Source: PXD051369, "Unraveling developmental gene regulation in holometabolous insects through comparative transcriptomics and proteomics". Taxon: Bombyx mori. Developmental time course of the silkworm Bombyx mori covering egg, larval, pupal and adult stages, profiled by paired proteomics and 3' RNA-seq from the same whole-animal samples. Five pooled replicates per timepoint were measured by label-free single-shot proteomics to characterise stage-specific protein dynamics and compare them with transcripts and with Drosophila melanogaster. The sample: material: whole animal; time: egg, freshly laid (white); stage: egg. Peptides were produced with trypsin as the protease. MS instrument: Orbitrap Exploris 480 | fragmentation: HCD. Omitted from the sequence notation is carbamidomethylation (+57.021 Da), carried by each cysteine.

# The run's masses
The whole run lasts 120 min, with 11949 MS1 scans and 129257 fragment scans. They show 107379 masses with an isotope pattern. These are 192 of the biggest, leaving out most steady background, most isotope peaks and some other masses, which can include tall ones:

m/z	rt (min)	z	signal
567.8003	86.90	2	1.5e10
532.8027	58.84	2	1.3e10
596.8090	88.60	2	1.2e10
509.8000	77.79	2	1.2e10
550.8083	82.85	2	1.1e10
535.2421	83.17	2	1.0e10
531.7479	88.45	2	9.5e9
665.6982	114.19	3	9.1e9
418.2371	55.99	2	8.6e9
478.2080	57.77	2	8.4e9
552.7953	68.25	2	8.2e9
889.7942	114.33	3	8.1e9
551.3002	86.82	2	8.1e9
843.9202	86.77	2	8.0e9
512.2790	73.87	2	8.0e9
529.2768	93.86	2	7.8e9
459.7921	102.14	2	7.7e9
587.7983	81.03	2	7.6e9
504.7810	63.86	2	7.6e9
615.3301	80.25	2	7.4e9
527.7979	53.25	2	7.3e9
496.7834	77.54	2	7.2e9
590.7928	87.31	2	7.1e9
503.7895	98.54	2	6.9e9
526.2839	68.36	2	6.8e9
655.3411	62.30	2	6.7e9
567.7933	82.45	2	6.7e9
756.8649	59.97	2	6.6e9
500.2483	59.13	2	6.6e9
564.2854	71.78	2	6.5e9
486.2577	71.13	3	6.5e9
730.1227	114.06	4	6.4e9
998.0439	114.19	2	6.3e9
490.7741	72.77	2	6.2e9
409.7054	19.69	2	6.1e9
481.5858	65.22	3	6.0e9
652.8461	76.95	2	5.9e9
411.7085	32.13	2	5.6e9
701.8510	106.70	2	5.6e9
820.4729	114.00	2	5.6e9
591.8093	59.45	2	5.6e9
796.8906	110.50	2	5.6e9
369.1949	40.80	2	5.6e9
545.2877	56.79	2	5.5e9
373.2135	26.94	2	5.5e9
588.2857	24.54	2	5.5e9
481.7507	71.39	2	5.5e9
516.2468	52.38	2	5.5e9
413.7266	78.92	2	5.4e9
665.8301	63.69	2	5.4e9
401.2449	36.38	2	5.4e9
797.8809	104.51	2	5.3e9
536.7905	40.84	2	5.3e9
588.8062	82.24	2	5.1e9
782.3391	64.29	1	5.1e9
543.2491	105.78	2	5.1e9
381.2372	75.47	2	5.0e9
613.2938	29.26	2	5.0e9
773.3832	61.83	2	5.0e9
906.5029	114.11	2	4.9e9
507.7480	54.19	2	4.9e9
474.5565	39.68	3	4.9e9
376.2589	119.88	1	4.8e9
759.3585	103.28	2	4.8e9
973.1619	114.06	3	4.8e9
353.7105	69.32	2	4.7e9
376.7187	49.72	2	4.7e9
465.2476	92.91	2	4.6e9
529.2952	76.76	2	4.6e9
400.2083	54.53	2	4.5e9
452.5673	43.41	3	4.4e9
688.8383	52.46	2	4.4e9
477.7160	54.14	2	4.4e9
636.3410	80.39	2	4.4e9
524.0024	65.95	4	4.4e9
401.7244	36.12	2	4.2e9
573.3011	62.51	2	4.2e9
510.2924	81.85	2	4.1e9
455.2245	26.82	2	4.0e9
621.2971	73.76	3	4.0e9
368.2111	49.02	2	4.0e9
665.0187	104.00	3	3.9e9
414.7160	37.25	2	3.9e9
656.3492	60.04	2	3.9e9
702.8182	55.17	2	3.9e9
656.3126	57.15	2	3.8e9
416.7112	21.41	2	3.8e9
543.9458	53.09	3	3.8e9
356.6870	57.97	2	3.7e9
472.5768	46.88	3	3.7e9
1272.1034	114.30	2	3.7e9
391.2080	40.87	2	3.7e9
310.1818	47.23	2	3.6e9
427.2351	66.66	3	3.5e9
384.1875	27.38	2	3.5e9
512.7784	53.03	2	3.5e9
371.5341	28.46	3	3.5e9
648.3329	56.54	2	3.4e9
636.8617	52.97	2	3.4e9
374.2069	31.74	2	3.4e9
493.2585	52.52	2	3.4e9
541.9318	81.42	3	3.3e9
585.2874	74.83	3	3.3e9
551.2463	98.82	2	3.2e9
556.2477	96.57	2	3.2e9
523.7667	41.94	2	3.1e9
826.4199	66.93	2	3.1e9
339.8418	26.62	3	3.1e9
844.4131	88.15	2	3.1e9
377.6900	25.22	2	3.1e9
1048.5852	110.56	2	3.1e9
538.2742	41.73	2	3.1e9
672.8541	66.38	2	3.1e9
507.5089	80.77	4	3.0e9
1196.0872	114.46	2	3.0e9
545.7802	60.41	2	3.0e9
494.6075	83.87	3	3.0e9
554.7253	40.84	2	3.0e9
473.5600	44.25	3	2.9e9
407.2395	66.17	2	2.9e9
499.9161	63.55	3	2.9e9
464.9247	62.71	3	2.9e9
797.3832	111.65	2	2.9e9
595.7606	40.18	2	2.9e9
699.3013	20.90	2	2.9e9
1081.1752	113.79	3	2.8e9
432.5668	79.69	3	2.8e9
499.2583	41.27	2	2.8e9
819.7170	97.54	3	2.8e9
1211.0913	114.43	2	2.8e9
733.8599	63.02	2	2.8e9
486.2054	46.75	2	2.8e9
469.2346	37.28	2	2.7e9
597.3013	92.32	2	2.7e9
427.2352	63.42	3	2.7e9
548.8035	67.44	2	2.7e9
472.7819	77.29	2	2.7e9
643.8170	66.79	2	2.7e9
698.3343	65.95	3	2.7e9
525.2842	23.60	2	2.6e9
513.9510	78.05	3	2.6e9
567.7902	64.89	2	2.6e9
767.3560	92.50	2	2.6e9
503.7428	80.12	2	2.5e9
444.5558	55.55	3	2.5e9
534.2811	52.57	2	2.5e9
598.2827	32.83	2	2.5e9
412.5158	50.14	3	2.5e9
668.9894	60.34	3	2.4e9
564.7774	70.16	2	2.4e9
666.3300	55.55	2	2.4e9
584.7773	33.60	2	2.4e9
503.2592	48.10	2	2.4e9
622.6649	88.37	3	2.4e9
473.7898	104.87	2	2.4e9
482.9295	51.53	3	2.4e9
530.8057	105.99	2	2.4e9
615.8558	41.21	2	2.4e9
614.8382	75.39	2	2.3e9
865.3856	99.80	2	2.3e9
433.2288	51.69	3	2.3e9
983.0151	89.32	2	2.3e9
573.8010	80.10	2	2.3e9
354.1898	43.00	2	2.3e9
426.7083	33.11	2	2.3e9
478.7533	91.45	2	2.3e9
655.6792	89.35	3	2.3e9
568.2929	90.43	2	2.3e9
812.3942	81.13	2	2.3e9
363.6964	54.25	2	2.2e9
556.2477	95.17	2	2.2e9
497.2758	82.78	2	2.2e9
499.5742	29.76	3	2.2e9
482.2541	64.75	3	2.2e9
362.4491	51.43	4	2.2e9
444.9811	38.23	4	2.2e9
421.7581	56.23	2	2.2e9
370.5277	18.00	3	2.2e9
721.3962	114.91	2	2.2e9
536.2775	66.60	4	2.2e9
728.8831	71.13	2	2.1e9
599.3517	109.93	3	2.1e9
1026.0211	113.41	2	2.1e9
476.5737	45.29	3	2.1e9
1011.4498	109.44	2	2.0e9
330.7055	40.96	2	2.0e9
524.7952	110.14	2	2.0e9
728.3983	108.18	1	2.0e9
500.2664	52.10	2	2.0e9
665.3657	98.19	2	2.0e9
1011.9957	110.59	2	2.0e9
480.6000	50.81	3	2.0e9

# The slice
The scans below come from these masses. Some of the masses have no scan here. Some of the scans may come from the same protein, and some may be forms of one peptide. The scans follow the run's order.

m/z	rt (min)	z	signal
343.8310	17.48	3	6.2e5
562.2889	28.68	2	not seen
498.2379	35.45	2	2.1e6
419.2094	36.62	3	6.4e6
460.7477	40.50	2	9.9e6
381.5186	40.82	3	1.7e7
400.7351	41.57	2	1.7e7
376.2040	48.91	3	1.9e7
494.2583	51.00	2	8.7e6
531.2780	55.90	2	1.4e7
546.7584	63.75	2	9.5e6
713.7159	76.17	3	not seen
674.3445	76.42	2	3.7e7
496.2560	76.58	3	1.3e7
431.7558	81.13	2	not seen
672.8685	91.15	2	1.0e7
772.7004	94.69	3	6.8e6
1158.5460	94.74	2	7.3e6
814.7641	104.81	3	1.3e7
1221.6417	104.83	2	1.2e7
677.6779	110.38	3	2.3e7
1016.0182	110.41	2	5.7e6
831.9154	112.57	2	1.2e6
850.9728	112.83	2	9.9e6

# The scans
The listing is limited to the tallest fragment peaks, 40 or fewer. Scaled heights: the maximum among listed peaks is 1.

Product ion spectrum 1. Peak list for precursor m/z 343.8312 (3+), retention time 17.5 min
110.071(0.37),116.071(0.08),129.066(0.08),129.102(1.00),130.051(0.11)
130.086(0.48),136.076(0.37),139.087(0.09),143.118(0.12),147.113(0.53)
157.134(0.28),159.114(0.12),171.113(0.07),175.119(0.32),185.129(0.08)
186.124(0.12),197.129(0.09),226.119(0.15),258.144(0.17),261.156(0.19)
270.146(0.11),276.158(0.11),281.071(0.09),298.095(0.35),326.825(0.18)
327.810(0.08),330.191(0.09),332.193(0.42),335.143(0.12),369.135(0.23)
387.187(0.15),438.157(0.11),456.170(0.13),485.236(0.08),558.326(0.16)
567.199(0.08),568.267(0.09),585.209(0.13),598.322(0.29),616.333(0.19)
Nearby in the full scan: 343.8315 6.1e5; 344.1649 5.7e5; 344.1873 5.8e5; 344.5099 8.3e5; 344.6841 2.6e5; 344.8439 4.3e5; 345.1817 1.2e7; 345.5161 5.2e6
Best hit: CHASEIANK
How sure: confident
Fragment assignments:
110.071(0.37) = immonium H,116.071(0.08) = ?,129.066(0.08) = ?,129.102(1.00) = y1-H2O,130.051(0.11) = ?
130.086(0.48) = y1-NH3,136.076(0.37) = ?,139.087(0.09) = ?,143.118(0.12) = ?,147.113(0.53) = y1
157.134(0.28) = ?,159.114(0.12) = ?,171.113(0.07) = ?,175.119(0.32) = ?,185.129(0.08) = ?
186.124(0.12) = ?,197.129(0.09) = ?,226.119(0.15) = ?,258.144(0.17) = ?,261.156(0.19) = y2
270.146(0.11) = ?,276.158(0.11) = ?,281.071(0.09) = ?,298.095(0.35) = b2,326.825(0.18) = ?
327.810(0.08) = ?,330.191(0.09) = ?,332.193(0.42) = y3,335.143(0.12) = ?,369.135(0.23) = b3
387.187(0.15) = ?,438.157(0.11) = b4-H2O,456.170(0.13) = b4,485.236(0.08) = ?,558.326(0.16) = ?
567.199(0.08) = b5-H2O,568.267(0.09) = ?,585.209(0.13) = b5,598.322(0.29) = ?,616.333(0.19) = ?

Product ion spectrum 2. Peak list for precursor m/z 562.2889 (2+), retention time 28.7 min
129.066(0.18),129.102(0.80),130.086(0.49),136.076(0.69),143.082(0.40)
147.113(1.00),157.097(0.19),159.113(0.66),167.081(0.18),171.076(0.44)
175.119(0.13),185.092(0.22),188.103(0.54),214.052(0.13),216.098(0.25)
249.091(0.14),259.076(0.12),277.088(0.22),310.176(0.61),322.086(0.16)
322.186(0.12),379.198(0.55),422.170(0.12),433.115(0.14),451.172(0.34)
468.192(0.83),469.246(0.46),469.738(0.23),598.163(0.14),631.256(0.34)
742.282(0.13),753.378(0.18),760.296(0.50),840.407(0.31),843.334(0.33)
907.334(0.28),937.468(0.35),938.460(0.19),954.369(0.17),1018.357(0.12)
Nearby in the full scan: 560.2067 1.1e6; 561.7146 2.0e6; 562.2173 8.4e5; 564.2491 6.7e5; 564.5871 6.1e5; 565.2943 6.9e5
Best hit: SVPSYEDAKK
How sure: fairly confident
Fragment assignments:
129.066(0.18) = ?,129.102(0.80) = y1-H2O,130.086(0.49) = y1-NH3,136.076(0.69) = immonium Y,143.082(0.40) = ?
147.113(1.00) = y1,157.097(0.19) = ?,159.113(0.66) = a2,167.081(0.18) = ?,171.076(0.44) = ?
175.119(0.13) = ?,185.092(0.22) = ?,188.103(0.54) = ?,214.052(0.13) = ?,216.098(0.25) = ?
249.091(0.14) = ?,259.076(0.12) = ?,277.088(0.22) = ?,310.176(0.61) = ?,322.086(0.16) = ?
322.186(0.12) = ?,379.198(0.55) = ?,422.170(0.12) = ?,433.115(0.14) = ?,451.172(0.34) = ?
468.192(0.83) = ?,469.246(0.46) = ?,469.738(0.23) = ?,598.163(0.14) = ?,631.256(0.34) = ?
742.282(0.13) = ?,753.378(0.18) = y6,760.296(0.50) = ?,840.407(0.31) = y7,843.334(0.33) = ?
907.334(0.28) = ?,937.468(0.35) = y8,938.460(0.19) = ?,954.369(0.17) = ?,1018.357(0.12) = ?

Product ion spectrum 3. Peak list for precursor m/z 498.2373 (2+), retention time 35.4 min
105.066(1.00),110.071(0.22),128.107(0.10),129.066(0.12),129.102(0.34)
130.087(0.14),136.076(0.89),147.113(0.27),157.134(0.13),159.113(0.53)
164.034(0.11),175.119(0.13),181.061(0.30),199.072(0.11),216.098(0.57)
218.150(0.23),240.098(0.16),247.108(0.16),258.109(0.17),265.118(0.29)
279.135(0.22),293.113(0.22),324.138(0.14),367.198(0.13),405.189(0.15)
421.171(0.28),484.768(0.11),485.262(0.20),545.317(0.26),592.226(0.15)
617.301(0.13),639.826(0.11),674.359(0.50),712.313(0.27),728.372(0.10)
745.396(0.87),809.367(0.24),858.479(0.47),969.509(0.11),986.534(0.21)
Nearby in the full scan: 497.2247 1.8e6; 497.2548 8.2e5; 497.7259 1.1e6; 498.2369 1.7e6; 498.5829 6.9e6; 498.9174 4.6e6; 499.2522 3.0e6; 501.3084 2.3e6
Compared with scan 2, this peptide measures about 128.10 Da lighter. Shared peaks include that scan's y1. Shifted by that mass: that scan's y7 to 712.31 (y6 here), y8 to 809.37 (y7 here).
Best hit: SVPSYEDAK
How sure: confident
Fragment assignments:
105.066(1.00) = ?,110.071(0.22) = ?,128.107(0.10) = ?,129.066(0.12) = ?,129.102(0.34) = y1-H2O
130.087(0.14) = y1-NH3,136.076(0.89) = immonium Y,147.113(0.27) = y1,157.134(0.13) = ?,159.113(0.53) = a2
164.034(0.11) = ?,175.119(0.13) = ?,181.061(0.30) = ?,199.072(0.11) = ?,216.098(0.57) = ?
218.150(0.23) = y2,240.098(0.16) = ?,247.108(0.16) = ?,258.109(0.17) = ?,265.118(0.29) = ?
279.135(0.22) = ?,293.113(0.22) = ?,324.138(0.14) = ?,367.198(0.13) = ?,405.189(0.15) = y7^2
421.171(0.28) = ?,484.768(0.11) = ?,485.262(0.20) = ?,545.317(0.26) = ?,592.226(0.15) = internal PSYED
617.301(0.13) = ?,639.826(0.11) = ?,674.359(0.50) = ?,712.313(0.27) = y6,728.372(0.10) = ?
745.396(0.87) = ?,809.367(0.24) = y7,858.479(0.47) = ?,969.509(0.11) = ?,986.534(0.21) = ?
Probable co-eluting peptide: SQYEQLAEQNRK (3+), giving 216.10 b2; 545.32 y4; 674.36 y5; 745.40 y6; 858.48 y7; 986.53 y8

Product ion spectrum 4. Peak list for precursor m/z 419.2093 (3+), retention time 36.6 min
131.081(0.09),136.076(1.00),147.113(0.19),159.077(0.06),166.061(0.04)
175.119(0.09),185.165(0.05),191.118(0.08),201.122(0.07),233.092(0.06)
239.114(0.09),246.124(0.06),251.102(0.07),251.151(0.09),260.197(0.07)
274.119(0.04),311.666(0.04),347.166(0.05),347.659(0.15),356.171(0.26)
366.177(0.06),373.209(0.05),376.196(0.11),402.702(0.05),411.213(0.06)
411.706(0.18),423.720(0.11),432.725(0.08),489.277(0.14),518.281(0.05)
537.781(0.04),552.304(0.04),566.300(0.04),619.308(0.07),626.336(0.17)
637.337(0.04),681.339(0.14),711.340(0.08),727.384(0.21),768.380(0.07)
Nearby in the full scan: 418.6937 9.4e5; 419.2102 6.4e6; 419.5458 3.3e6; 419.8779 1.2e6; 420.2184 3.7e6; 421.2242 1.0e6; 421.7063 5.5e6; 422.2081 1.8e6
Best hit: YDIHTHLSNR
How sure: confident
Fragment assignments:
131.081(0.09) = ?,136.076(1.00) = immonium Y,147.113(0.19) = ?,159.077(0.06) = ?,166.061(0.04) = ?
175.119(0.09) = y1,185.165(0.05) = ?,191.118(0.08) = ?,201.122(0.07) = internal LS,233.092(0.06) = ?
239.114(0.09) = internal HT,246.124(0.06) = ?,251.102(0.07) = a2,251.151(0.09) = internal IH,260.197(0.07) = ?
274.119(0.04) = ?,311.666(0.04) = ?,347.166(0.05) = ?,347.659(0.15) = ?,356.171(0.26) = ?
366.177(0.06) = internal DIH,373.209(0.05) = ?,376.196(0.11) = y3,402.702(0.05) = ?,411.213(0.06) = ?
411.706(0.18) = ?,423.720(0.11) = y7-H2O^2,432.725(0.08) = y7^2,489.277(0.14) = y4,518.281(0.05) = ?
537.781(0.04) = ?,552.304(0.04) = ?,566.300(0.04) = ?,619.308(0.07) = ?,626.336(0.17) = y5
637.337(0.04) = ?,681.339(0.14) = ?,711.340(0.08) = ?,727.384(0.21) = y6,768.380(0.07) = ?

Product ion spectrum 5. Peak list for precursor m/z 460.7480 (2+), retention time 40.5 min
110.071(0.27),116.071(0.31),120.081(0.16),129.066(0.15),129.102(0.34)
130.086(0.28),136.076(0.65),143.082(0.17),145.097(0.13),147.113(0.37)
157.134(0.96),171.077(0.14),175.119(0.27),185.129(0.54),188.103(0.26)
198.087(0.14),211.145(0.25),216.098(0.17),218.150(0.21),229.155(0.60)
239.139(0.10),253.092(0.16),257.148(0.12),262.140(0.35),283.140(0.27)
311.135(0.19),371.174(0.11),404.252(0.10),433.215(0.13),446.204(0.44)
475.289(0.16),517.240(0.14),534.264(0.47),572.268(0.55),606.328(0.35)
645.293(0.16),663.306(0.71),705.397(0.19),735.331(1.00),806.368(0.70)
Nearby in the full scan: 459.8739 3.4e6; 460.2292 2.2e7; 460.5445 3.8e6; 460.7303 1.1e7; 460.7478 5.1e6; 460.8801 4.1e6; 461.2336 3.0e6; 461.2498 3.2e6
Best hit: NTVMASVAK
How sure: confident
Fragment assignments:
110.071(0.27) = ?,116.071(0.31) = ?,120.081(0.16) = ?,129.066(0.15) = ?,129.102(0.34) = y1-H2O
130.086(0.28) = y1-NH3,136.076(0.65) = ?,143.082(0.17) = ?,145.097(0.13) = ?,147.113(0.37) = y1
157.134(0.96) = ?,171.077(0.14) = ?,175.119(0.27) = ?,185.129(0.54) = ?,188.103(0.26) = a2
198.087(0.14) = b2-H2O,211.145(0.25) = ?,216.098(0.17) = b2,218.150(0.21) = y2,229.155(0.60) = ?
239.139(0.10) = ?,253.092(0.16) = ?,257.148(0.12) = ?,262.140(0.35) = ?,283.140(0.27) = ?
311.135(0.19) = ?,371.174(0.11) = ?,404.252(0.10) = y4,433.215(0.13) = ?,446.204(0.44) = b4
475.289(0.16) = y5,517.240(0.14) = b5,534.264(0.47) = ?,572.268(0.55) = ?,606.328(0.35) = y6
645.293(0.16) = ?,663.306(0.71) = ?,705.397(0.19) = y7,735.331(1.00) = ?,806.368(0.70) = ?

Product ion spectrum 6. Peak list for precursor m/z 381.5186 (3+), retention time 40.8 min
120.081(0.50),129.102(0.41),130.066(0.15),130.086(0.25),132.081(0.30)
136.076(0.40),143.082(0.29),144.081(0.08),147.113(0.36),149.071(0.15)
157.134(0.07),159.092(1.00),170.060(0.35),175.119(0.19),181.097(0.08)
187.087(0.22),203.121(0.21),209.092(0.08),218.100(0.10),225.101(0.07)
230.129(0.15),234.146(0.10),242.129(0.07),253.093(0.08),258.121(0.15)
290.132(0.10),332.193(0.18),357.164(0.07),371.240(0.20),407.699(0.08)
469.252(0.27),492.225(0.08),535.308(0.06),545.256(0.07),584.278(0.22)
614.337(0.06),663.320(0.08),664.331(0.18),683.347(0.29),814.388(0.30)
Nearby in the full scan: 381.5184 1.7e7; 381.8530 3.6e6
Best hit: AAWMVDHGQK
How sure: confident
Fragment assignments:
120.081(0.50) = ?,129.102(0.41) = y1-H2O,130.066(0.15) = ?,130.086(0.25) = y1-NH3,132.081(0.30) = ?
136.076(0.40) = ?,143.082(0.29) = b2,144.081(0.08) = ?,147.113(0.36) = y1,149.071(0.15) = ?
157.134(0.07) = ?,159.092(1.00) = immonium W,170.060(0.35) = ?,175.119(0.19) = ?,181.097(0.08) = ?
187.087(0.22) = ?,203.121(0.21) = ?,209.092(0.08) = ?,218.100(0.10) = ?,225.101(0.07) = internal DH-CO
230.129(0.15) = ?,234.146(0.10) = ?,242.129(0.07) = ?,253.093(0.08) = internal DH,258.121(0.15) = ?
290.132(0.10) = ?,332.193(0.18) = y3,357.164(0.07) = ?,371.240(0.20) = ?,407.699(0.08) = y7^2
469.252(0.27) = y4,492.225(0.08) = y8-NH3^2,535.308(0.06) = ?,545.256(0.07) = ?,584.278(0.22) = y5
614.337(0.06) = ?,663.320(0.08) = ?,664.331(0.18) = ?,683.347(0.29) = y6,814.388(0.30) = y7

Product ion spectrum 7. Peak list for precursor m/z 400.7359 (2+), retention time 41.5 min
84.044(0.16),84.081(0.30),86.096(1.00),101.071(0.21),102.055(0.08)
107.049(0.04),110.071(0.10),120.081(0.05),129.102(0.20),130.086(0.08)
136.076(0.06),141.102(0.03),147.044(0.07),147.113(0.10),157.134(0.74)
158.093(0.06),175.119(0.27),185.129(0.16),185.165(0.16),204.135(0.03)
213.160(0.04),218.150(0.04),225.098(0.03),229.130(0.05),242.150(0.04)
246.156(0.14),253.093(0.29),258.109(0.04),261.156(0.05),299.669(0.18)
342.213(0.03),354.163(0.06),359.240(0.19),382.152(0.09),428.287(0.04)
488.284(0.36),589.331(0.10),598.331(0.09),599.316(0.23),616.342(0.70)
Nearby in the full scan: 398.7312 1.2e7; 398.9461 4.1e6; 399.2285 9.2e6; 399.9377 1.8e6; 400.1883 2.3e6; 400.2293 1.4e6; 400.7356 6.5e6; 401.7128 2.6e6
Best hit: ALQELAR
How sure: fairly confident
Fragment assignments:
84.044(0.16) = immonium E-H2O,84.081(0.30) = ?,86.096(1.00) = immonium L/I,101.071(0.21) = immonium Q,102.055(0.08) = immonium E
107.049(0.04) = ?,110.071(0.10) = ?,120.081(0.05) = ?,129.102(0.20) = ?,130.086(0.08) = ?
136.076(0.06) = ?,141.102(0.03) = ?,147.044(0.07) = ?,147.113(0.10) = ?,157.134(0.74) = a2
158.093(0.06) = y1-NH3,175.119(0.27) = y1,185.129(0.16) = b2,185.165(0.16) = ?,204.135(0.03) = ?
213.160(0.04) = ?,218.150(0.04) = ?,225.098(0.03) = ?,229.130(0.05) = y2-NH3,242.150(0.04) = internal LQ
246.156(0.14) = y2,253.093(0.29) = ?,258.109(0.04) = internal QE,261.156(0.05) = ?,299.669(0.18) = y5-H2O^2
342.213(0.03) = y3-NH3,354.163(0.06) = ?,359.240(0.19) = y3,382.152(0.09) = ?,428.287(0.04) = ?
488.284(0.36) = y4,589.331(0.10) = ?,598.331(0.09) = y5-H2O,599.316(0.23) = y5-NH3,616.342(0.70) = y5

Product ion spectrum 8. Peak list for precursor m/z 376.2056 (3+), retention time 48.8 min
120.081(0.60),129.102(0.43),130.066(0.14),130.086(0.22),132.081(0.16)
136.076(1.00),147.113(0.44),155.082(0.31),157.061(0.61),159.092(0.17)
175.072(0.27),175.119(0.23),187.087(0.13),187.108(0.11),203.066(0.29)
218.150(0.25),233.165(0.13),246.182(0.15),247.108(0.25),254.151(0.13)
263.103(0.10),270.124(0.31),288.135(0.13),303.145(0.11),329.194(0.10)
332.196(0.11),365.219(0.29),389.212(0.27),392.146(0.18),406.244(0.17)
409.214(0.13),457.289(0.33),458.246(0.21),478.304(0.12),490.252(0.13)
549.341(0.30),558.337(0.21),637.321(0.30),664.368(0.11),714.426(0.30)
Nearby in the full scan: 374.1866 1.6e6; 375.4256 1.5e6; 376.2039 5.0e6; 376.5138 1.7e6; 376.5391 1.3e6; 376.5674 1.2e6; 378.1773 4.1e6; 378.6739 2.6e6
Best hit: EWPGVTPGRK
How sure: confident
Fragment assignments:
120.081(0.60) = ?,129.102(0.43) = y1-H2O,130.066(0.14) = ?,130.086(0.22) = y1-NH3,132.081(0.16) = ?
136.076(1.00) = ?,147.113(0.44) = y1,155.082(0.31) = ?,157.061(0.61) = ?,159.092(0.17) = immonium W
175.072(0.27) = ?,175.119(0.23) = ?,187.087(0.13) = ?,187.108(0.11) = ?,203.066(0.29) = ?
218.150(0.25) = ?,233.165(0.13) = ?,246.182(0.15) = ?,247.108(0.25) = ?,254.151(0.13) = ?
263.103(0.10) = ?,270.124(0.31) = ?,288.135(0.13) = a2,303.145(0.11) = ?,329.194(0.10) = ?
332.196(0.11) = ?,365.219(0.29) = ?,389.212(0.27) = ?,392.146(0.18) = ?,406.244(0.17) = y8^2
409.214(0.13) = ?,457.289(0.33) = y4,458.246(0.21) = ?,478.304(0.12) = ?,490.252(0.13) = ?
549.341(0.30) = ?,558.337(0.21) = y5,637.321(0.30) = ?,664.368(0.11) = ?,714.426(0.30) = y7

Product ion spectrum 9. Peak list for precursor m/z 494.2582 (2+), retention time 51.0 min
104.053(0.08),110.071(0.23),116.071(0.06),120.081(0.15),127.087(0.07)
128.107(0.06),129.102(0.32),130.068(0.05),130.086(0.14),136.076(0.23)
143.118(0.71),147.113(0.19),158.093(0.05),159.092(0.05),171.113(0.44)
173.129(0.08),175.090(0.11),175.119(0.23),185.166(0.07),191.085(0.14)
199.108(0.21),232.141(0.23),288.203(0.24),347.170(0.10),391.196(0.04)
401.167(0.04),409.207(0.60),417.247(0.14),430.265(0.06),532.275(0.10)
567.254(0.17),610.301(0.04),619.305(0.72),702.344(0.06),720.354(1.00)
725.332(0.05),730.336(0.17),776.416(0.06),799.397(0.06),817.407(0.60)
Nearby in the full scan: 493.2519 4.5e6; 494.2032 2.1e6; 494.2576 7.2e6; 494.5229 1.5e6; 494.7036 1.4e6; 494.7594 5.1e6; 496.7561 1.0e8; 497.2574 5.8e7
Best hit: GLPTSDEIR
How sure: confident
Fragment assignments:
104.053(0.08) = ?,110.071(0.23) = ?,116.071(0.06) = ?,120.081(0.15) = ?,127.087(0.07) = ?
128.107(0.06) = ?,129.102(0.32) = ?,130.068(0.05) = ?,130.086(0.14) = ?,136.076(0.23) = ?
143.118(0.71) = a2,147.113(0.19) = ?,158.093(0.05) = y1-NH3,159.092(0.05) = ?,171.113(0.44) = b2
173.129(0.08) = ?,175.090(0.11) = ?,175.119(0.23) = y1,185.166(0.07) = ?,191.085(0.14) = ?
199.108(0.21) = internal PT,232.141(0.23) = ?,288.203(0.24) = y2,347.170(0.10) = ?,391.196(0.04) = ?
401.167(0.04) = internal PTSD,409.207(0.60) = y7^2,417.247(0.14) = y3,430.265(0.06) = ?,532.275(0.10) = y4
567.254(0.17) = ?,610.301(0.04) = ?,619.305(0.72) = y5,702.344(0.06) = y6-H2O,720.354(1.00) = y6
725.332(0.05) = ?,730.336(0.17) = ?,776.416(0.06) = ?,799.397(0.06) = y7-H2O,817.407(0.60) = y7

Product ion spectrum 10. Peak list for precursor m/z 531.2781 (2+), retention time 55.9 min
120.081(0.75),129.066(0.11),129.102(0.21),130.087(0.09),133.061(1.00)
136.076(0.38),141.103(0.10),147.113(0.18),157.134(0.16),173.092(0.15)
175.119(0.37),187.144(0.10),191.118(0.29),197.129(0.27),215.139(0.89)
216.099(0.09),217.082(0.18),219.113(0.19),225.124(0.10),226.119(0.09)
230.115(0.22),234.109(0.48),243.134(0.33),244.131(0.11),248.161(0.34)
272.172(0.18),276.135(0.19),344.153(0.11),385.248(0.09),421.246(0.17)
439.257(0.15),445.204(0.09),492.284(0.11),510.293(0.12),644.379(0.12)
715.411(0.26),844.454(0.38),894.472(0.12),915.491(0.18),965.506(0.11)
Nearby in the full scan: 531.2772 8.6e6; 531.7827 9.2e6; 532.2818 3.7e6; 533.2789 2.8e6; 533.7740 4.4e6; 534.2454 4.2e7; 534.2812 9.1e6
Best hit: EILTAATQTN
How sure: leaning
Fragment assignments:
120.081(0.75) = ?,129.066(0.11) = ?,129.102(0.21) = ?,130.087(0.09) = ?,133.061(1.00) = y1
136.076(0.38) = ?,141.103(0.10) = ?,147.113(0.18) = ?,157.134(0.16) = ?,173.092(0.15) = ?
175.119(0.37) = ?,187.144(0.10) = ?,191.118(0.29) = ?,197.129(0.27) = ?,215.139(0.89) = a2
216.099(0.09) = y2-H2O,217.082(0.18) = y2-NH3,219.113(0.19) = ?,225.124(0.10) = b2-H2O,226.119(0.09) = internal TAA-H2O
230.115(0.22) = ?,234.109(0.48) = y2,243.134(0.33) = b2,244.131(0.11) = internal TAA,248.161(0.34) = ?
272.172(0.18) = ?,276.135(0.19) = ?,344.153(0.11) = y3-H2O,385.248(0.09) = ?,421.246(0.17) = ?
439.257(0.15) = b4-H2O,445.204(0.09) = y4-H2O,492.284(0.11) = ?,510.293(0.12) = b5-H2O,644.379(0.12) = ?
715.411(0.26) = ?,844.454(0.38) = ?,894.472(0.12) = ?,915.491(0.18) = y9-NH3,965.506(0.11) = ?

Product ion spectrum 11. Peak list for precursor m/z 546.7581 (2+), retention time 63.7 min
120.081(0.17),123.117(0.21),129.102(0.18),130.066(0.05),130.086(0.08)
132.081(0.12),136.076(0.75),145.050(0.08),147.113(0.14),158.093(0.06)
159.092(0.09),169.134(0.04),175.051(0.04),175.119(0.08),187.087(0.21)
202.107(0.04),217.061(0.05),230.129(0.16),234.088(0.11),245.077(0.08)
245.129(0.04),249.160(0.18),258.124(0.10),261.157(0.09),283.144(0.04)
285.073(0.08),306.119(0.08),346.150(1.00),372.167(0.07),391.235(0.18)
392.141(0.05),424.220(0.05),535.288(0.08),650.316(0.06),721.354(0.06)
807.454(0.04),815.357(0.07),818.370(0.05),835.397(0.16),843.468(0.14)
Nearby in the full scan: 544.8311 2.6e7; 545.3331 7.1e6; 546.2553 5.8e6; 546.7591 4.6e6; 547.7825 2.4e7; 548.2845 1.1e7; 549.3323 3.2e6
Best hit: AWNADGSPFK
How sure: confident
Fragment assignments:
120.081(0.17) = immonium F,123.117(0.21) = ?,129.102(0.18) = y1-H2O,130.066(0.05) = ?,130.086(0.08) = y1-NH3
132.081(0.12) = ?,136.076(0.75) = ?,145.050(0.08) = ?,147.113(0.14) = y1,158.093(0.06) = ?
159.092(0.09) = immonium W,169.134(0.04) = ?,175.051(0.04) = ?,175.119(0.08) = ?,187.087(0.21) = ?
202.107(0.04) = ?,217.061(0.05) = ?,230.129(0.16) = a2,234.088(0.11) = ?,245.077(0.08) = ?
245.129(0.04) = ?,249.160(0.18) = ?,258.124(0.10) = b2,261.157(0.09) = ?,283.144(0.04) = ?
285.073(0.08) = ?,306.119(0.08) = ?,346.150(1.00) = ?,372.167(0.07) = b3,391.235(0.18) = y3
392.141(0.05) = ?,424.220(0.05) = ?,535.288(0.08) = y5,650.316(0.06) = y6,721.354(0.06) = y7
807.454(0.04) = ?,815.357(0.07) = ?,818.370(0.05) = y8-NH3,835.397(0.16) = y8,843.468(0.14) = ?

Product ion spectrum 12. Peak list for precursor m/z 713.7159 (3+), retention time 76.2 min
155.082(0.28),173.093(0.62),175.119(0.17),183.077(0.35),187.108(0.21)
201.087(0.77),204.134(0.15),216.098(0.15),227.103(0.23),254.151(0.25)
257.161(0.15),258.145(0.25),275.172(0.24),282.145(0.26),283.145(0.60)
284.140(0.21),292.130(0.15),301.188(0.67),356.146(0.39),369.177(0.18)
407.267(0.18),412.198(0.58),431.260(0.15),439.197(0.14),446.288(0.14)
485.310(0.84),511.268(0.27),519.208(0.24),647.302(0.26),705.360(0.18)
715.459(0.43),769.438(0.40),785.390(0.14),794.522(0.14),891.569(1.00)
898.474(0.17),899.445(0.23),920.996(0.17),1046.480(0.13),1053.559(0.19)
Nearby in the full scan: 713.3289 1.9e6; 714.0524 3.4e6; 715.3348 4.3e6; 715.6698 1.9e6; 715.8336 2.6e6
Best hit: EAVSSQPEEYKPPVIPIQK
How sure: fairly confident
Fragment assignments:
155.082(0.28) = ?,173.093(0.62) = a2,175.119(0.17) = ?,183.077(0.35) = b2-H2O,187.108(0.21) = internal VS
201.087(0.77) = b2,204.134(0.15) = ?,216.098(0.15) = internal SQ,227.103(0.23) = internal PE,254.151(0.25) = ?
257.161(0.15) = y2-H2O,258.145(0.25) = y2-NH3,275.172(0.24) = y2,282.145(0.26) = b3-H2O,283.145(0.60) = ?
284.140(0.21) = ?,292.130(0.15) = ?,301.188(0.67) = ?,356.146(0.39) = internal PEE,369.177(0.18) = b4-H2O
407.267(0.18) = internal PPVI,412.198(0.58) = ?,431.260(0.15) = ?,439.197(0.14) = ?,446.288(0.14) = y8^2
485.310(0.84) = y4,511.268(0.27) = ?,519.208(0.24) = internal PEEY,647.302(0.26) = internal PEEYK,705.360(0.18) = ?
715.459(0.43) = ?,769.438(0.40) = y13^2,785.390(0.14) = ?,794.522(0.14) = y7,891.569(1.00) = y8
898.474(0.17) = ?,899.445(0.23) = ?,920.996(0.17) = ?,1046.480(0.13) = ?,1053.559(0.19) = ?

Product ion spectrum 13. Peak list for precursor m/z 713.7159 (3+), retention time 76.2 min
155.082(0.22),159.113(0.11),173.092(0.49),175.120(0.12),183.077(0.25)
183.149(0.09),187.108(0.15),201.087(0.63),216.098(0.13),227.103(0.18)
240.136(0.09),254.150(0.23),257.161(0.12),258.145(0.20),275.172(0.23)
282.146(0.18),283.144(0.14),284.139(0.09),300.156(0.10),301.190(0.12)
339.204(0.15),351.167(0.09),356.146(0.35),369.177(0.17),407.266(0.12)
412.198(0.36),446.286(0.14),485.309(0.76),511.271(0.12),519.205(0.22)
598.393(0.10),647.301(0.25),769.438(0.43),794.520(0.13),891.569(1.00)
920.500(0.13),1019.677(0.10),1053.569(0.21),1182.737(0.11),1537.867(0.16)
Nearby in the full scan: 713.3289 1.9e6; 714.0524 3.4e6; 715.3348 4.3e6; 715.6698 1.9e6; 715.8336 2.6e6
The same precursor as scan 12 and at about the same time. Recurring here: that scan's b2, y2, y4, y7, y8, y8^2 and y13^2.
Best hit: EAVSSQPEEYKPPVIPIQK
How sure: confident
Fragment assignments:
155.082(0.22) = ?,159.113(0.11) = internal VS-CO,173.092(0.49) = a2,175.120(0.12) = ?,183.077(0.25) = b2-H2O
183.149(0.09) = ?,187.108(0.15) = internal VS,201.087(0.63) = b2,216.098(0.13) = internal SQ,227.103(0.18) = internal PE
240.136(0.09) = ?,254.150(0.23) = ?,257.161(0.12) = y2-H2O,258.145(0.20) = y2-NH3,275.172(0.23) = y2
282.146(0.18) = b3-H2O,283.144(0.14) = ?,284.139(0.09) = ?,300.156(0.10) = b3,301.190(0.12) = ?
339.204(0.15) = internal PIQ,351.167(0.09) = ?,356.146(0.35) = internal PEE,369.177(0.17) = b4-H2O,407.266(0.12) = internal PPVI
412.198(0.36) = ?,446.286(0.14) = y8^2,485.309(0.76) = y4,511.271(0.12) = ?,519.205(0.22) = ?
598.393(0.10) = y5,647.301(0.25) = ?,769.438(0.43) = y13^2,794.520(0.13) = y7,891.569(1.00) = y8
920.500(0.13) = y16^2,1019.677(0.10) = ?,1053.569(0.21) = ?,1182.737(0.11) = y10,1537.867(0.16) = y13

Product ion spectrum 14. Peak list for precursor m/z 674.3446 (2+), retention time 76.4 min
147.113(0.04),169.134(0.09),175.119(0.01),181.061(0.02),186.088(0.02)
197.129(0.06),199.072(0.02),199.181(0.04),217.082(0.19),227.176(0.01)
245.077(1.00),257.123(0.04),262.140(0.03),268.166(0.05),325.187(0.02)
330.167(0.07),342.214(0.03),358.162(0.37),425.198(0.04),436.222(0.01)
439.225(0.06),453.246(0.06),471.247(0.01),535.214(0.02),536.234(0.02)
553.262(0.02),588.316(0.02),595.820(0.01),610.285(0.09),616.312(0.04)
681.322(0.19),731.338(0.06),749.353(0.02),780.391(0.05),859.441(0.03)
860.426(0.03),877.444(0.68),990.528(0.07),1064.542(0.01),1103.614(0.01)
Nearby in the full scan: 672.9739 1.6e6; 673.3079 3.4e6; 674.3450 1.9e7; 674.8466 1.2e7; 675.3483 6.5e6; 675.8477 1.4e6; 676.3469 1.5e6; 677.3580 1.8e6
Best hit: DEIIPVAGQYDK
How sure: confident
Fragment assignments:
147.113(0.04) = y1,169.134(0.09) = internal PV-CO,175.119(0.01) = ?,181.061(0.02) = ?,186.088(0.02) = internal GQ
197.129(0.06) = internal PV,199.072(0.02) = ?,199.181(0.04) = internal II-CO,217.082(0.19) = a2,227.176(0.01) = internal II
245.077(1.00) = b2,257.123(0.04) = internal AGQ,262.140(0.03) = y2,268.166(0.05) = internal PVA,325.187(0.02) = internal PVAG
330.167(0.07) = a3,342.214(0.03) = ?,358.162(0.37) = b3,425.198(0.04) = ?,436.222(0.01) = ?
439.225(0.06) = y8^2,453.246(0.06) = internal PVAGQ,471.247(0.01) = b4,535.214(0.02) = ?,536.234(0.02) = y4-NH3
553.262(0.02) = y4,588.316(0.02) = ?,595.820(0.01) = ?,610.285(0.09) = y5,616.312(0.04) = internal PVAGQY
681.322(0.19) = y6,731.338(0.06) = ?,749.353(0.02) = ?,780.391(0.05) = y7,859.441(0.03) = ?
860.426(0.03) = ?,877.444(0.68) = y8,990.528(0.07) = y9,1064.542(0.01) = ?,1103.614(0.01) = y10

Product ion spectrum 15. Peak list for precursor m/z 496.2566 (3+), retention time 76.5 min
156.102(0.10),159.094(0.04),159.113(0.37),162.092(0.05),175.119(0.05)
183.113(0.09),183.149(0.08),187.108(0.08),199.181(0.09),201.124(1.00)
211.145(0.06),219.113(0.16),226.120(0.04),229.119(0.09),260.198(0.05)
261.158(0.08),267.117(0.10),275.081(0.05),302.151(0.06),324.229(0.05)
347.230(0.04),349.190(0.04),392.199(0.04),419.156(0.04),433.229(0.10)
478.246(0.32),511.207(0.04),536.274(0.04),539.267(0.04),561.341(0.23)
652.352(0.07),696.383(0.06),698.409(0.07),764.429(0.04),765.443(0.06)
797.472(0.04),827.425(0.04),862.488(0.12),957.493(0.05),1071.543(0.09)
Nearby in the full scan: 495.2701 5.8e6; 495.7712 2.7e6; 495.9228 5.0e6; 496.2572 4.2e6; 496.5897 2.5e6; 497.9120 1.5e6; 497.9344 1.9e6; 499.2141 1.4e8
Best hit: DISVNCVHPGFIK isolated at M+1
How sure: confident
Fragment assignments:
156.102(0.10) = ?,159.094(0.04) = ?,159.113(0.37) = ?,162.092(0.05) = ?,175.119(0.05) = ?
183.113(0.09) = ?,183.149(0.08) = ?,187.108(0.08) = ?,199.181(0.09) = ?,201.124(1.00) = a2
211.145(0.06) = ?,219.113(0.16) = ?,226.120(0.04) = ?,229.119(0.09) = b2,260.198(0.05) = y2
261.158(0.08) = ?,267.117(0.10) = ?,275.081(0.05) = ?,302.151(0.06) = internal PGF,324.229(0.05) = ?
347.230(0.04) = ?,349.190(0.04) = ?,392.199(0.04) = ?,419.156(0.04) = ?,433.229(0.10) = ?
478.246(0.32) = ?,511.207(0.04) = internal NCVH,536.274(0.04) = y9^2,539.267(0.04) = ?,561.341(0.23) = y5
652.352(0.07) = ?,696.383(0.06) = ?,698.409(0.07) = y6,764.429(0.04) = ?,765.443(0.06) = ?
797.472(0.04) = y7,827.425(0.04) = ?,862.488(0.12) = ?,957.493(0.05) = y8,1071.543(0.09) = y9

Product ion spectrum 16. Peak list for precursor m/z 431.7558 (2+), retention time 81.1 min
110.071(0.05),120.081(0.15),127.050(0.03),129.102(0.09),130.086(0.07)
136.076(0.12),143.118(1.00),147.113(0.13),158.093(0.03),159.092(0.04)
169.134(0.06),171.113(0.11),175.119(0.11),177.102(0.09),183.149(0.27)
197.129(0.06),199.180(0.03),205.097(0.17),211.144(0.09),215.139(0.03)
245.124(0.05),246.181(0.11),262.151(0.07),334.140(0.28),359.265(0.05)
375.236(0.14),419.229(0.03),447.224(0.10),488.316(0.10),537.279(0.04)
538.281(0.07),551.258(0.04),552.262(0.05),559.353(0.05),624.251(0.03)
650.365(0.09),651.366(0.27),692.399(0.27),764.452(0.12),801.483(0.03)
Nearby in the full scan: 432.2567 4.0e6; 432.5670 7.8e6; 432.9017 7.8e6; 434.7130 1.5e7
Best hit: GIGFEIVK
How sure: confident
Fragment assignments:
110.071(0.05) = ?,120.081(0.15) = immonium F,127.050(0.03) = ?,129.102(0.09) = y1-H2O,130.086(0.07) = y1-NH3
136.076(0.12) = ?,143.118(1.00) = a2,147.113(0.13) = y1,158.093(0.03) = ?,159.092(0.04) = ?
169.134(0.06) = ?,171.113(0.11) = b2,175.119(0.11) = ?,177.102(0.09) = internal GF-CO,183.149(0.27) = ?
197.129(0.06) = ?,199.180(0.03) = ?,205.097(0.17) = internal GF,211.144(0.09) = ?,215.139(0.03) = ?
245.124(0.05) = ?,246.181(0.11) = y2,262.151(0.07) = ?,334.140(0.28) = internal GFE,359.265(0.05) = y3
375.236(0.14) = ?,419.229(0.03) = ?,447.224(0.10) = internal IGFE,488.316(0.10) = ?,537.279(0.04) = ?
538.281(0.07) = ?,551.258(0.04) = ?,552.262(0.05) = ?,559.353(0.05) = ?,624.251(0.03) = ?
650.365(0.09) = ?,651.366(0.27) = ?,692.399(0.27) = y6,764.452(0.12) = ?,801.483(0.03) = ?
Probable co-eluting peptide: GNWHELAILSR (3+), giving 175.12 y1; 262.15 y2; 375.24 y3; 488.32 y4; 559.35 y5; 624.25 b5; 801.48 y7

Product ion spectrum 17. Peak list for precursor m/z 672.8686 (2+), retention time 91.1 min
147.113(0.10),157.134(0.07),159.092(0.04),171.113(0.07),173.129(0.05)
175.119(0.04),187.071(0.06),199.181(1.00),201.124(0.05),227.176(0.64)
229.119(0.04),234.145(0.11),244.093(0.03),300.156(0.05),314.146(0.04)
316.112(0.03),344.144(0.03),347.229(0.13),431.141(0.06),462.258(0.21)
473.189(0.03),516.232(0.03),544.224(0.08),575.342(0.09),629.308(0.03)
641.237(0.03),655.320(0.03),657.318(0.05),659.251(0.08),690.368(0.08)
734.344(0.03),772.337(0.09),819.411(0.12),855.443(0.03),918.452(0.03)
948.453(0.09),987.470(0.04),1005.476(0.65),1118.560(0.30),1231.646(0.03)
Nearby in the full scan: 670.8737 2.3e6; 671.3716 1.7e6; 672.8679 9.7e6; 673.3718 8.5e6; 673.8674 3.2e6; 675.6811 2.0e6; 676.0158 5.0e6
Best hit: LLIGEEDIDLSK
How sure: confident
Fragment assignments:
147.113(0.10) = y1,157.134(0.07) = ?,159.092(0.04) = ?,171.113(0.07) = internal IG,173.129(0.05) = internal LS-CO
175.119(0.04) = ?,187.071(0.06) = internal GE,199.181(1.00) = a2,201.124(0.05) = internal LS,227.176(0.64) = b2
229.119(0.04) = internal DI,234.145(0.11) = y2,244.093(0.03) = ?,300.156(0.05) = internal IGE,314.146(0.04) = ?
316.112(0.03) = internal GEE,344.144(0.03) = internal DID,347.229(0.13) = y3,431.141(0.06) = internal GEED,462.258(0.21) = y4
473.189(0.03) = internal EDID,516.232(0.03) = ?,544.224(0.08) = ?,575.342(0.09) = y5,629.308(0.03) = ?
641.237(0.03) = ?,655.320(0.03) = ?,657.318(0.05) = ?,659.251(0.08) = ?,690.368(0.08) = y6
734.344(0.03) = ?,772.337(0.09) = ?,819.411(0.12) = y7,855.443(0.03) = ?,918.452(0.03) = ?
948.453(0.09) = y8,987.470(0.04) = y9-H2O,1005.476(0.65) = y9,1118.560(0.30) = y10,1231.646(0.03) = y11

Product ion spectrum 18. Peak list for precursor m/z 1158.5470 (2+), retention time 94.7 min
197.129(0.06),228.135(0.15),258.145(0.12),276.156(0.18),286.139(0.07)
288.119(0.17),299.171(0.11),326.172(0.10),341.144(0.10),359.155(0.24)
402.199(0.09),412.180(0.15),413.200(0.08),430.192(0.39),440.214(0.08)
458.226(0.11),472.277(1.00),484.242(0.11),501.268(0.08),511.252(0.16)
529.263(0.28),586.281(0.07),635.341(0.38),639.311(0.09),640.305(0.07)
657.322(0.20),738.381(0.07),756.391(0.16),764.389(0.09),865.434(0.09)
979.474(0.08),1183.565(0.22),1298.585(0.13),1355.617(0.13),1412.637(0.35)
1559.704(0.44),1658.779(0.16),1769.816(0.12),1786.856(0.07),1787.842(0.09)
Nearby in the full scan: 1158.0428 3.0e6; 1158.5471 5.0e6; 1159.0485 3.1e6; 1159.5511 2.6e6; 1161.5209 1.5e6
Best hit: AATDAVQVFGGN(deam)GFNTEYPVEK isolated at M+1
How sure: fairly confident
Fragment assignments:
197.129(0.06) = internal PV,228.135(0.15) = internal VQ,258.145(0.12) = y2-H2O,276.156(0.18) = y2,286.139(0.07) = internal DAV
288.119(0.17) = internal ATD,299.171(0.11) = internal AVQ,326.172(0.10) = internal PVE,341.144(0.10) = b4-H2O,359.155(0.24) = b4
402.199(0.09) = a5,412.180(0.15) = b5-H2O,413.200(0.08) = ?,430.192(0.39) = b5,440.214(0.08) = ?
458.226(0.11) = ?,472.277(1.00) = y4,484.242(0.11) = ?,501.268(0.08) = a6,511.252(0.16) = b6-H2O
529.263(0.28) = b6,586.281(0.07) = ?,635.341(0.38) = y5,639.311(0.09) = b7-H2O,640.305(0.07) = ?
657.322(0.20) = b7,738.381(0.07) = b8-H2O,756.391(0.16) = b8,764.389(0.09) = y6,865.434(0.09) = y7
979.474(0.08) = y8,1183.565(0.22) = y10,1298.585(0.13) = y11,1355.617(0.13) = y12,1412.637(0.35) = y13
1559.704(0.44) = y14,1658.779(0.16) = y15,1769.816(0.12) = y16-NH3,1786.856(0.07) = ?,1787.842(0.09) = ?

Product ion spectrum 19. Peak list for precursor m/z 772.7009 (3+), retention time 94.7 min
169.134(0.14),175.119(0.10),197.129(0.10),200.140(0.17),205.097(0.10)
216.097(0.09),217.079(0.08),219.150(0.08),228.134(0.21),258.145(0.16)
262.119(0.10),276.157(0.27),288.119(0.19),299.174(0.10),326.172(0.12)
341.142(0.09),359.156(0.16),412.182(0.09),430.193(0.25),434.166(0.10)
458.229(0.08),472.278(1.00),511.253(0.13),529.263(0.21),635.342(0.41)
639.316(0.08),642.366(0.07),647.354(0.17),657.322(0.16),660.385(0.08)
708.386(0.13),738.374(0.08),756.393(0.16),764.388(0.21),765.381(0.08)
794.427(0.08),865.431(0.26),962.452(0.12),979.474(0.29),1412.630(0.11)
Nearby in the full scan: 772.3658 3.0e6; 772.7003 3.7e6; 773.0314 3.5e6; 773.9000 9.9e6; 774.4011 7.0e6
Best hit: AATDAVQVFGGN(deam)GFNTEYPVEK isolated at M+1
How sure: fairly confident
Fragment assignments:
169.134(0.14) = internal PV-CO,175.119(0.10) = ?,197.129(0.10) = internal PV,200.140(0.17) = internal VQ-CO,205.097(0.10) = internal FG
216.097(0.09) = internal NT,217.079(0.08) = ?,219.150(0.08) = ?,228.134(0.21) = internal VQ,258.145(0.16) = y2-H2O
262.119(0.10) = internal FN,276.157(0.27) = y2,288.119(0.19) = internal ATD,299.174(0.10) = internal AVQ,326.172(0.12) = internal PVE
341.142(0.09) = b4-H2O,359.156(0.16) = b4,412.182(0.09) = b5-H2O,430.193(0.25) = b5,434.166(0.10) = internal N(deam)GFN
458.229(0.08) = ?,472.278(1.00) = y4,511.253(0.13) = b6-H2O,529.263(0.21) = b6,635.342(0.41) = y5
639.316(0.08) = b7-H2O,642.366(0.07) = ?,647.354(0.17) = ?,657.322(0.16) = b7,660.385(0.08) = ?
708.386(0.13) = ?,738.374(0.08) = b8-H2O,756.393(0.16) = b8,764.388(0.21) = y6,765.381(0.08) = ?
794.427(0.08) = ?,865.431(0.26) = y7,962.452(0.12) = y8-NH3,979.474(0.29) = y8,1412.630(0.11) = y13

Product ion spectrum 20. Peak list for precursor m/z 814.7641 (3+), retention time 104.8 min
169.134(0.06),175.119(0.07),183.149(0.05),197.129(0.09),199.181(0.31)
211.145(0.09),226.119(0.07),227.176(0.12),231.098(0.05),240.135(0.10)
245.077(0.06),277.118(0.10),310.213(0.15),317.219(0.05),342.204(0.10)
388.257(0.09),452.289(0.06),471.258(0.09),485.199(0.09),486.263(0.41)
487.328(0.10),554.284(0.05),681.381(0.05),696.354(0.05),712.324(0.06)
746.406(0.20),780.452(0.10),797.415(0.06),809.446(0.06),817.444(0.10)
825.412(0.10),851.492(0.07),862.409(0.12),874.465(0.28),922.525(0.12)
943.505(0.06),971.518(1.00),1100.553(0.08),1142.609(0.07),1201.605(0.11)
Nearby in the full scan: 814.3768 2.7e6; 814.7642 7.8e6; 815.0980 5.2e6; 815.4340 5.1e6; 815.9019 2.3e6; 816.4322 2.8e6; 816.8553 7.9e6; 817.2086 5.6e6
Best hit: LIDEPLVAAYGVTEPGAGSDVAGIK
How sure: confident
Fragment assignments:
169.134(0.06) = ?,175.119(0.07) = ?,183.149(0.05) = internal PL-CO,197.129(0.09) = ?,199.181(0.31) = a2
211.145(0.09) = internal PL,226.119(0.07) = internal PGA,227.176(0.12) = b2,231.098(0.05) = internal TE,240.135(0.10) = ?
245.077(0.06) = internal DE,277.118(0.10) = ?,310.213(0.15) = internal PLV,317.219(0.05) = y3,342.204(0.10) = b3
388.257(0.09) = y4,452.289(0.06) = internal PLVAA,471.258(0.09) = ?,485.199(0.09) = internal PGAGSD,486.263(0.41) = y11^2
487.328(0.10) = y5,554.284(0.05) = ?,681.381(0.05) = b6,696.354(0.05) = ?,712.324(0.06) = ?
746.406(0.20) = y8,780.452(0.10) = b7,797.415(0.06) = ?,809.446(0.06) = ?,817.444(0.10) = y9
825.412(0.10) = ?,851.492(0.07) = b8,862.409(0.12) = ?,874.465(0.28) = y10,922.525(0.12) = b9
943.505(0.06) = ?,971.518(1.00) = y11,1100.553(0.08) = y12,1142.609(0.07) = b11,1201.605(0.11) = y13

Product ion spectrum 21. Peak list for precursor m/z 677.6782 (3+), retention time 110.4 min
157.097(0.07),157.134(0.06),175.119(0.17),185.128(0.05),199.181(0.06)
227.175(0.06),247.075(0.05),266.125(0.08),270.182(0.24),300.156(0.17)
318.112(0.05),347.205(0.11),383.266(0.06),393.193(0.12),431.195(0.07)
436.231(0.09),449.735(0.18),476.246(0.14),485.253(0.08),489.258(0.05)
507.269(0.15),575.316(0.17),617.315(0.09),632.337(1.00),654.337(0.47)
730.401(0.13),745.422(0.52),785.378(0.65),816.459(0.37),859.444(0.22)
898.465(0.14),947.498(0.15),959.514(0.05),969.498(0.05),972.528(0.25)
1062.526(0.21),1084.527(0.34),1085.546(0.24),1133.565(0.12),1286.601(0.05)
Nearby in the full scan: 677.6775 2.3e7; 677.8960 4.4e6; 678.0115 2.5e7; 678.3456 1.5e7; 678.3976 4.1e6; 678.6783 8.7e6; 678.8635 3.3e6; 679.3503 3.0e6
Best hit: HQAVAFMLADMAIGVETAR
How sure: confident
Fragment assignments:
157.097(0.07) = internal GV,157.134(0.06) = internal LA-CO,175.119(0.17) = y1,185.128(0.05) = internal LA,199.181(0.06) = ?
227.175(0.06) = ?,247.075(0.05) = internal DM,266.125(0.08) = b2,270.182(0.24) = internal IGV,300.156(0.17) = internal LAD
318.112(0.05) = internal ADM,347.205(0.11) = y3,383.266(0.06) = ?,393.193(0.12) = b7^2,431.195(0.07) = internal MLAD
436.231(0.09) = b4,449.735(0.18) = b8^2,476.246(0.14) = y4,485.253(0.08) = b9^2,489.258(0.05) = b5-H2O
507.269(0.15) = b5,575.316(0.17) = y5,617.315(0.09) = ?,632.337(1.00) = y6,654.337(0.47) = b6
730.401(0.13) = ?,745.422(0.52) = y7,785.378(0.65) = b7,816.459(0.37) = y8,859.444(0.22) = ?
898.465(0.14) = b8,947.498(0.15) = y9,959.514(0.05) = ?,969.498(0.05) = b9,972.528(0.25) = ?
1062.526(0.21) = y10,1084.527(0.34) = b10,1085.546(0.24) = ?,1133.565(0.12) = y11,1286.601(0.05) = b12

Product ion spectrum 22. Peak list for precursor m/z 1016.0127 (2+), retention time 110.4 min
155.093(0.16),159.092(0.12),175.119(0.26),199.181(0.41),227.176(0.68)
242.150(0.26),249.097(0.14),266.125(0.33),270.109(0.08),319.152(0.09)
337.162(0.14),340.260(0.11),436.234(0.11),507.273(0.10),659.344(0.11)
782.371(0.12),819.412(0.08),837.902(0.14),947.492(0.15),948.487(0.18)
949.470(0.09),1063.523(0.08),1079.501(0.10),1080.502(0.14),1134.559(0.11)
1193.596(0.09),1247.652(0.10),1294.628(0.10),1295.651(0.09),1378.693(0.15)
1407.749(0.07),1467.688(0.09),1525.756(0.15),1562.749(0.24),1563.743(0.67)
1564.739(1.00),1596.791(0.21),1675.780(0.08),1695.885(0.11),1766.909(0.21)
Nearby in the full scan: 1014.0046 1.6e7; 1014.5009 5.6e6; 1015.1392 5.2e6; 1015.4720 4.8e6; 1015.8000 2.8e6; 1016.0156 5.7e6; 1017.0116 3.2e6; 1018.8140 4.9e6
Same neutral mass as scan 21, in a different charge state and at about the same time. Shared peaks include that scan's b2, b4, b5, y1 and y9.
Best hit: HQAVAFMLADMAIGVETAR
How sure: fairly confident
Fragment assignments:
155.093(0.16) = ?,159.092(0.12) = ?,175.119(0.26) = y1,199.181(0.41) = ?,227.176(0.68) = ?
242.150(0.26) = ?,249.097(0.14) = b2-NH3,266.125(0.33) = b2,270.109(0.08) = ?,319.152(0.09) = b3-H2O
337.162(0.14) = b3,340.260(0.11) = ?,436.234(0.11) = b4,507.273(0.10) = b5,659.344(0.11) = ?
782.371(0.12) = ?,819.412(0.08) = ?,837.902(0.14) = ?,947.492(0.15) = y9,948.487(0.18) = y9 13C
949.470(0.09) = ?,1063.523(0.08) = ?,1079.501(0.10) = ?,1080.502(0.14) = ?,1134.559(0.11) = ?
1193.596(0.09) = ?,1247.652(0.10) = ?,1294.628(0.10) = ?,1295.651(0.09) = ?,1378.693(0.15) = ?
1407.749(0.07) = ?,1467.688(0.09) = ?,1525.756(0.15) = ?,1562.749(0.24) = ?,1563.743(0.67) = ?
1564.739(1.00) = ?,1596.791(0.21) = ?,1675.780(0.08) = ?,1695.885(0.11) = ?,1766.909(0.21) = ?

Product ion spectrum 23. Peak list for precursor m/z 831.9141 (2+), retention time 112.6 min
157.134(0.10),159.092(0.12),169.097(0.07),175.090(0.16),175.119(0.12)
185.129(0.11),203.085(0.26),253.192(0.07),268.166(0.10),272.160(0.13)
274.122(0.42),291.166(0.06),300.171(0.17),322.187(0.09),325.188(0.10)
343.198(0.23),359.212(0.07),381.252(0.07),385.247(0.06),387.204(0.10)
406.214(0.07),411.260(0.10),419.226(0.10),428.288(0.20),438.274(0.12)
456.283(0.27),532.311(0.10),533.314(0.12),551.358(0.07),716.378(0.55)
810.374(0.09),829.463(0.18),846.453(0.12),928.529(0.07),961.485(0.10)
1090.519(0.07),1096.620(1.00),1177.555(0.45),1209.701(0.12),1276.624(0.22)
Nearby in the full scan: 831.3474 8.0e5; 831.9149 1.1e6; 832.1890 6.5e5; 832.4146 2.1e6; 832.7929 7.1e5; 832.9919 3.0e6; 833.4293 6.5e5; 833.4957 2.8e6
Best hit: AMALVSEDFLYFTR
How sure: confident
Fragment assignments:
157.134(0.10) = ?,159.092(0.12) = ?,169.097(0.07) = ?,175.090(0.16) = a2,175.119(0.12) = y1
185.129(0.11) = ?,203.085(0.26) = b2,253.192(0.07) = ?,268.166(0.10) = ?,272.160(0.13) = ?
274.122(0.42) = b3,291.166(0.06) = ?,300.171(0.17) = ?,322.187(0.09) = ?,325.188(0.10) = ?
343.198(0.23) = ?,359.212(0.07) = a4,381.252(0.07) = ?,385.247(0.06) = ?,387.204(0.10) = b4
406.214(0.07) = y3-NH3,411.260(0.10) = ?,419.226(0.10) = ?,428.288(0.20) = ?,438.274(0.12) = ?
456.283(0.27) = ?,532.311(0.10) = ?,533.314(0.12) = ?,551.358(0.07) = ?,716.378(0.55) = ?
810.374(0.09) = ?,829.463(0.18) = ?,846.453(0.12) = y6,928.529(0.07) = ?,961.485(0.10) = y7
1090.519(0.07) = y8,1096.620(1.00) = ?,1177.555(0.45) = y9,1209.701(0.12) = ?,1276.624(0.22) = y10

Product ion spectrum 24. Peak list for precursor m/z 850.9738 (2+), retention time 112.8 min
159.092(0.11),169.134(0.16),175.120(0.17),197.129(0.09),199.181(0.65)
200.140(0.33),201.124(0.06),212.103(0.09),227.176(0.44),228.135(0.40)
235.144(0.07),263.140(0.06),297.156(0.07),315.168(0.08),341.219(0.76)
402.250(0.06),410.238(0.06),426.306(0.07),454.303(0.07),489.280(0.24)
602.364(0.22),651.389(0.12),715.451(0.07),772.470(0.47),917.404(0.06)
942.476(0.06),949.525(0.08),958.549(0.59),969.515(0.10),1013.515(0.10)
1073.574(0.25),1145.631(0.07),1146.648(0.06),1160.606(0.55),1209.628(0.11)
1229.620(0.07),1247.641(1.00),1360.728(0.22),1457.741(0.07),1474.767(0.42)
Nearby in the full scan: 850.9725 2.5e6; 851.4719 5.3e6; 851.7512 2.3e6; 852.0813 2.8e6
Best hit: IINLSSDWGLLSNIR
How sure: confident
Fragment assignments:
159.092(0.11) = immonium W,169.134(0.16) = ?,175.120(0.17) = y1,197.129(0.09) = ?,199.181(0.65) = a2
200.140(0.33) = internal IN-CO,201.124(0.06) = internal LS,212.103(0.09) = ?,227.176(0.44) = b2,228.135(0.40) = internal IN
235.144(0.07) = ?,263.140(0.06) = ?,297.156(0.07) = internal NLS-H2O,315.168(0.08) = internal NLS,341.219(0.76) = b3
402.250(0.06) = y3,410.238(0.06) = ?,426.306(0.07) = a4,454.303(0.07) = b4,489.280(0.24) = y4
602.364(0.22) = y5,651.389(0.12) = ?,715.451(0.07) = y6,772.470(0.47) = y7,917.404(0.06) = ?
942.476(0.06) = ?,949.525(0.08) = ?,958.549(0.59) = y8,969.515(0.10) = ?,1013.515(0.10) = ?
1073.574(0.25) = y9,1145.631(0.07) = ?,1146.648(0.06) = ?,1160.606(0.55) = y10,1209.628(0.11) = ?
1229.620(0.07) = y11-H2O,1247.641(1.00) = y11,1360.728(0.22) = y12,1457.741(0.07) = y13-NH3,1474.767(0.42) = y13

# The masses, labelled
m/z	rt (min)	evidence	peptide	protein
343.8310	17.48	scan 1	CHASEIANK	Medium-chain specific acyl-CoA dehydrogenase, mitochondrial (A0A8R2APE9)
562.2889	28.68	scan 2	SVPSYEDAKK	Carbonyl reductase [NADPH] 1-like (A0A8R1WQH0)
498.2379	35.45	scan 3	SVPSYEDAK	Carbonyl reductase [NADPH] 1-like (A0A8R1WQH0)
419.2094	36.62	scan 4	YDIHTHLSNR	Uncharacterized protein (A0A8R2LVC1)
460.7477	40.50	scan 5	NTVMASVAK	Medium-chain specific acyl-CoA dehydrogenase, mitochondrial (A0A8R2APE9)
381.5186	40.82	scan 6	AAWMVDHGQK	Medium-chain specific acyl-CoA dehydrogenase, mitochondrial (A0A8R2APE9)
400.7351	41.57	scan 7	ALQELAR	Medium-chain specific acyl-CoA dehydrogenase, mitochondrial (A0A8R2APE9)
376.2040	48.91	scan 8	EWPGVTPGRK	Medium-chain specific acyl-CoA dehydrogenase, mitochondrial (A0A8R2APE9)
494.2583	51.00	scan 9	GLPTSDEIR	CS domain-containing protein (A0A8R2AJ54)
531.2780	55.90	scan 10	EILTAATQTN (uncertain)	Medium-chain specific acyl-CoA dehydrogenase, mitochondrial (A0A8R2APE9), if the peptide is right
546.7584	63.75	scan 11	AWNADGSPFK	CS domain-containing protein (A0A8R2AJ54)
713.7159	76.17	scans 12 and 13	EAVSSQPEEYKPPVIPIQK	CS domain-containing protein (A0A8R2AJ54)
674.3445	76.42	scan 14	DEIIPVAGQYDK	Medium-chain specific acyl-CoA dehydrogenase, mitochondrial (A0A8R2APE9)
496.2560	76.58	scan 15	DISVNCVHPGFIK isolated at M+1	Carbonyl reductase [NADPH] 1-like (A0A8R1WQH0)
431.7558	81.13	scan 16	GIGFEIVK	Carbonyl reductase [NADPH] 1-like (A0A8R1WQH0)
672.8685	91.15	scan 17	LLIGEEDIDLSK	CS domain-containing protein (A0A8R2AJ54)
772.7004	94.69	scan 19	AATDAVQVFGGN(deam)GFNTEYPVEK isolated at M+1	Medium-chain specific acyl-CoA dehydrogenase, mitochondrial (A0A8R2APE9)
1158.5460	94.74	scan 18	AATDAVQVFGGN(deam)GFNTEYPVEK isolated at M+1	Medium-chain specific acyl-CoA dehydrogenase, mitochondrial (A0A8R2APE9)
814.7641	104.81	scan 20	LIDEPLVAAYGVTEPGAGSDVAGIK	Medium-chain specific acyl-CoA dehydrogenase, mitochondrial (A0A8R2APE9)
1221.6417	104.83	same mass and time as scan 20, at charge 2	LIDEPLVAAYGVTEPGAGSDVAGIK	Medium-chain specific acyl-CoA dehydrogenase, mitochondrial (A0A8R2APE9)
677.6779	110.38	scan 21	HQAVAFMLADMAIGVETAR	Medium-chain specific acyl-CoA dehydrogenase, mitochondrial (A0A8R2APE9)
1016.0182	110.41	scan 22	HQAVAFMLADMAIGVETAR	Medium-chain specific acyl-CoA dehydrogenase, mitochondrial (A0A8R2APE9)
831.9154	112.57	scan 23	AMALVSEDFLYFTR	Uncharacterized protein (A0A8R2LVC1)
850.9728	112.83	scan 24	IINLSSDWGLLSNIR	Carbonyl reductase [NADPH] 1-like (A0A8R1WQH0)

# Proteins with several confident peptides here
- Scans 1, 5, 6, 7, 8, 14, 18, 19, 20, 21 and 22: 9 peptides of Medium-chain specific acyl-CoA dehydrogenase, mitochondrial (A0A8R2APE9). These scans cover residues 46-52, 57-68, 149-173, 227-236, 316-334 and 340-389 of its 423 residues. Scan 10 may belong here too.
- Scans 2, 3, 15, 16 and 24: 5 peptides of Carbonyl reductase [NADPH] 1-like (A0A8R1WQH0). These scans cover residues 14-21, 97-106, 132-146 and 216-228 of its 274 residues.
- Scans 4 and 23: 2 peptides of Uncharacterized protein (A0A8R2LVC1). These scans cover residues 178-187 and 210-223 of its 359 residues.
- Scans 9, 11, 12, 13 and 17: 4 peptides of CS domain-containing protein (101739345, A0A8R2AJ54). These scans cover residues 126-144, 239-250, 281-289 and 297-306 of its 326 residues.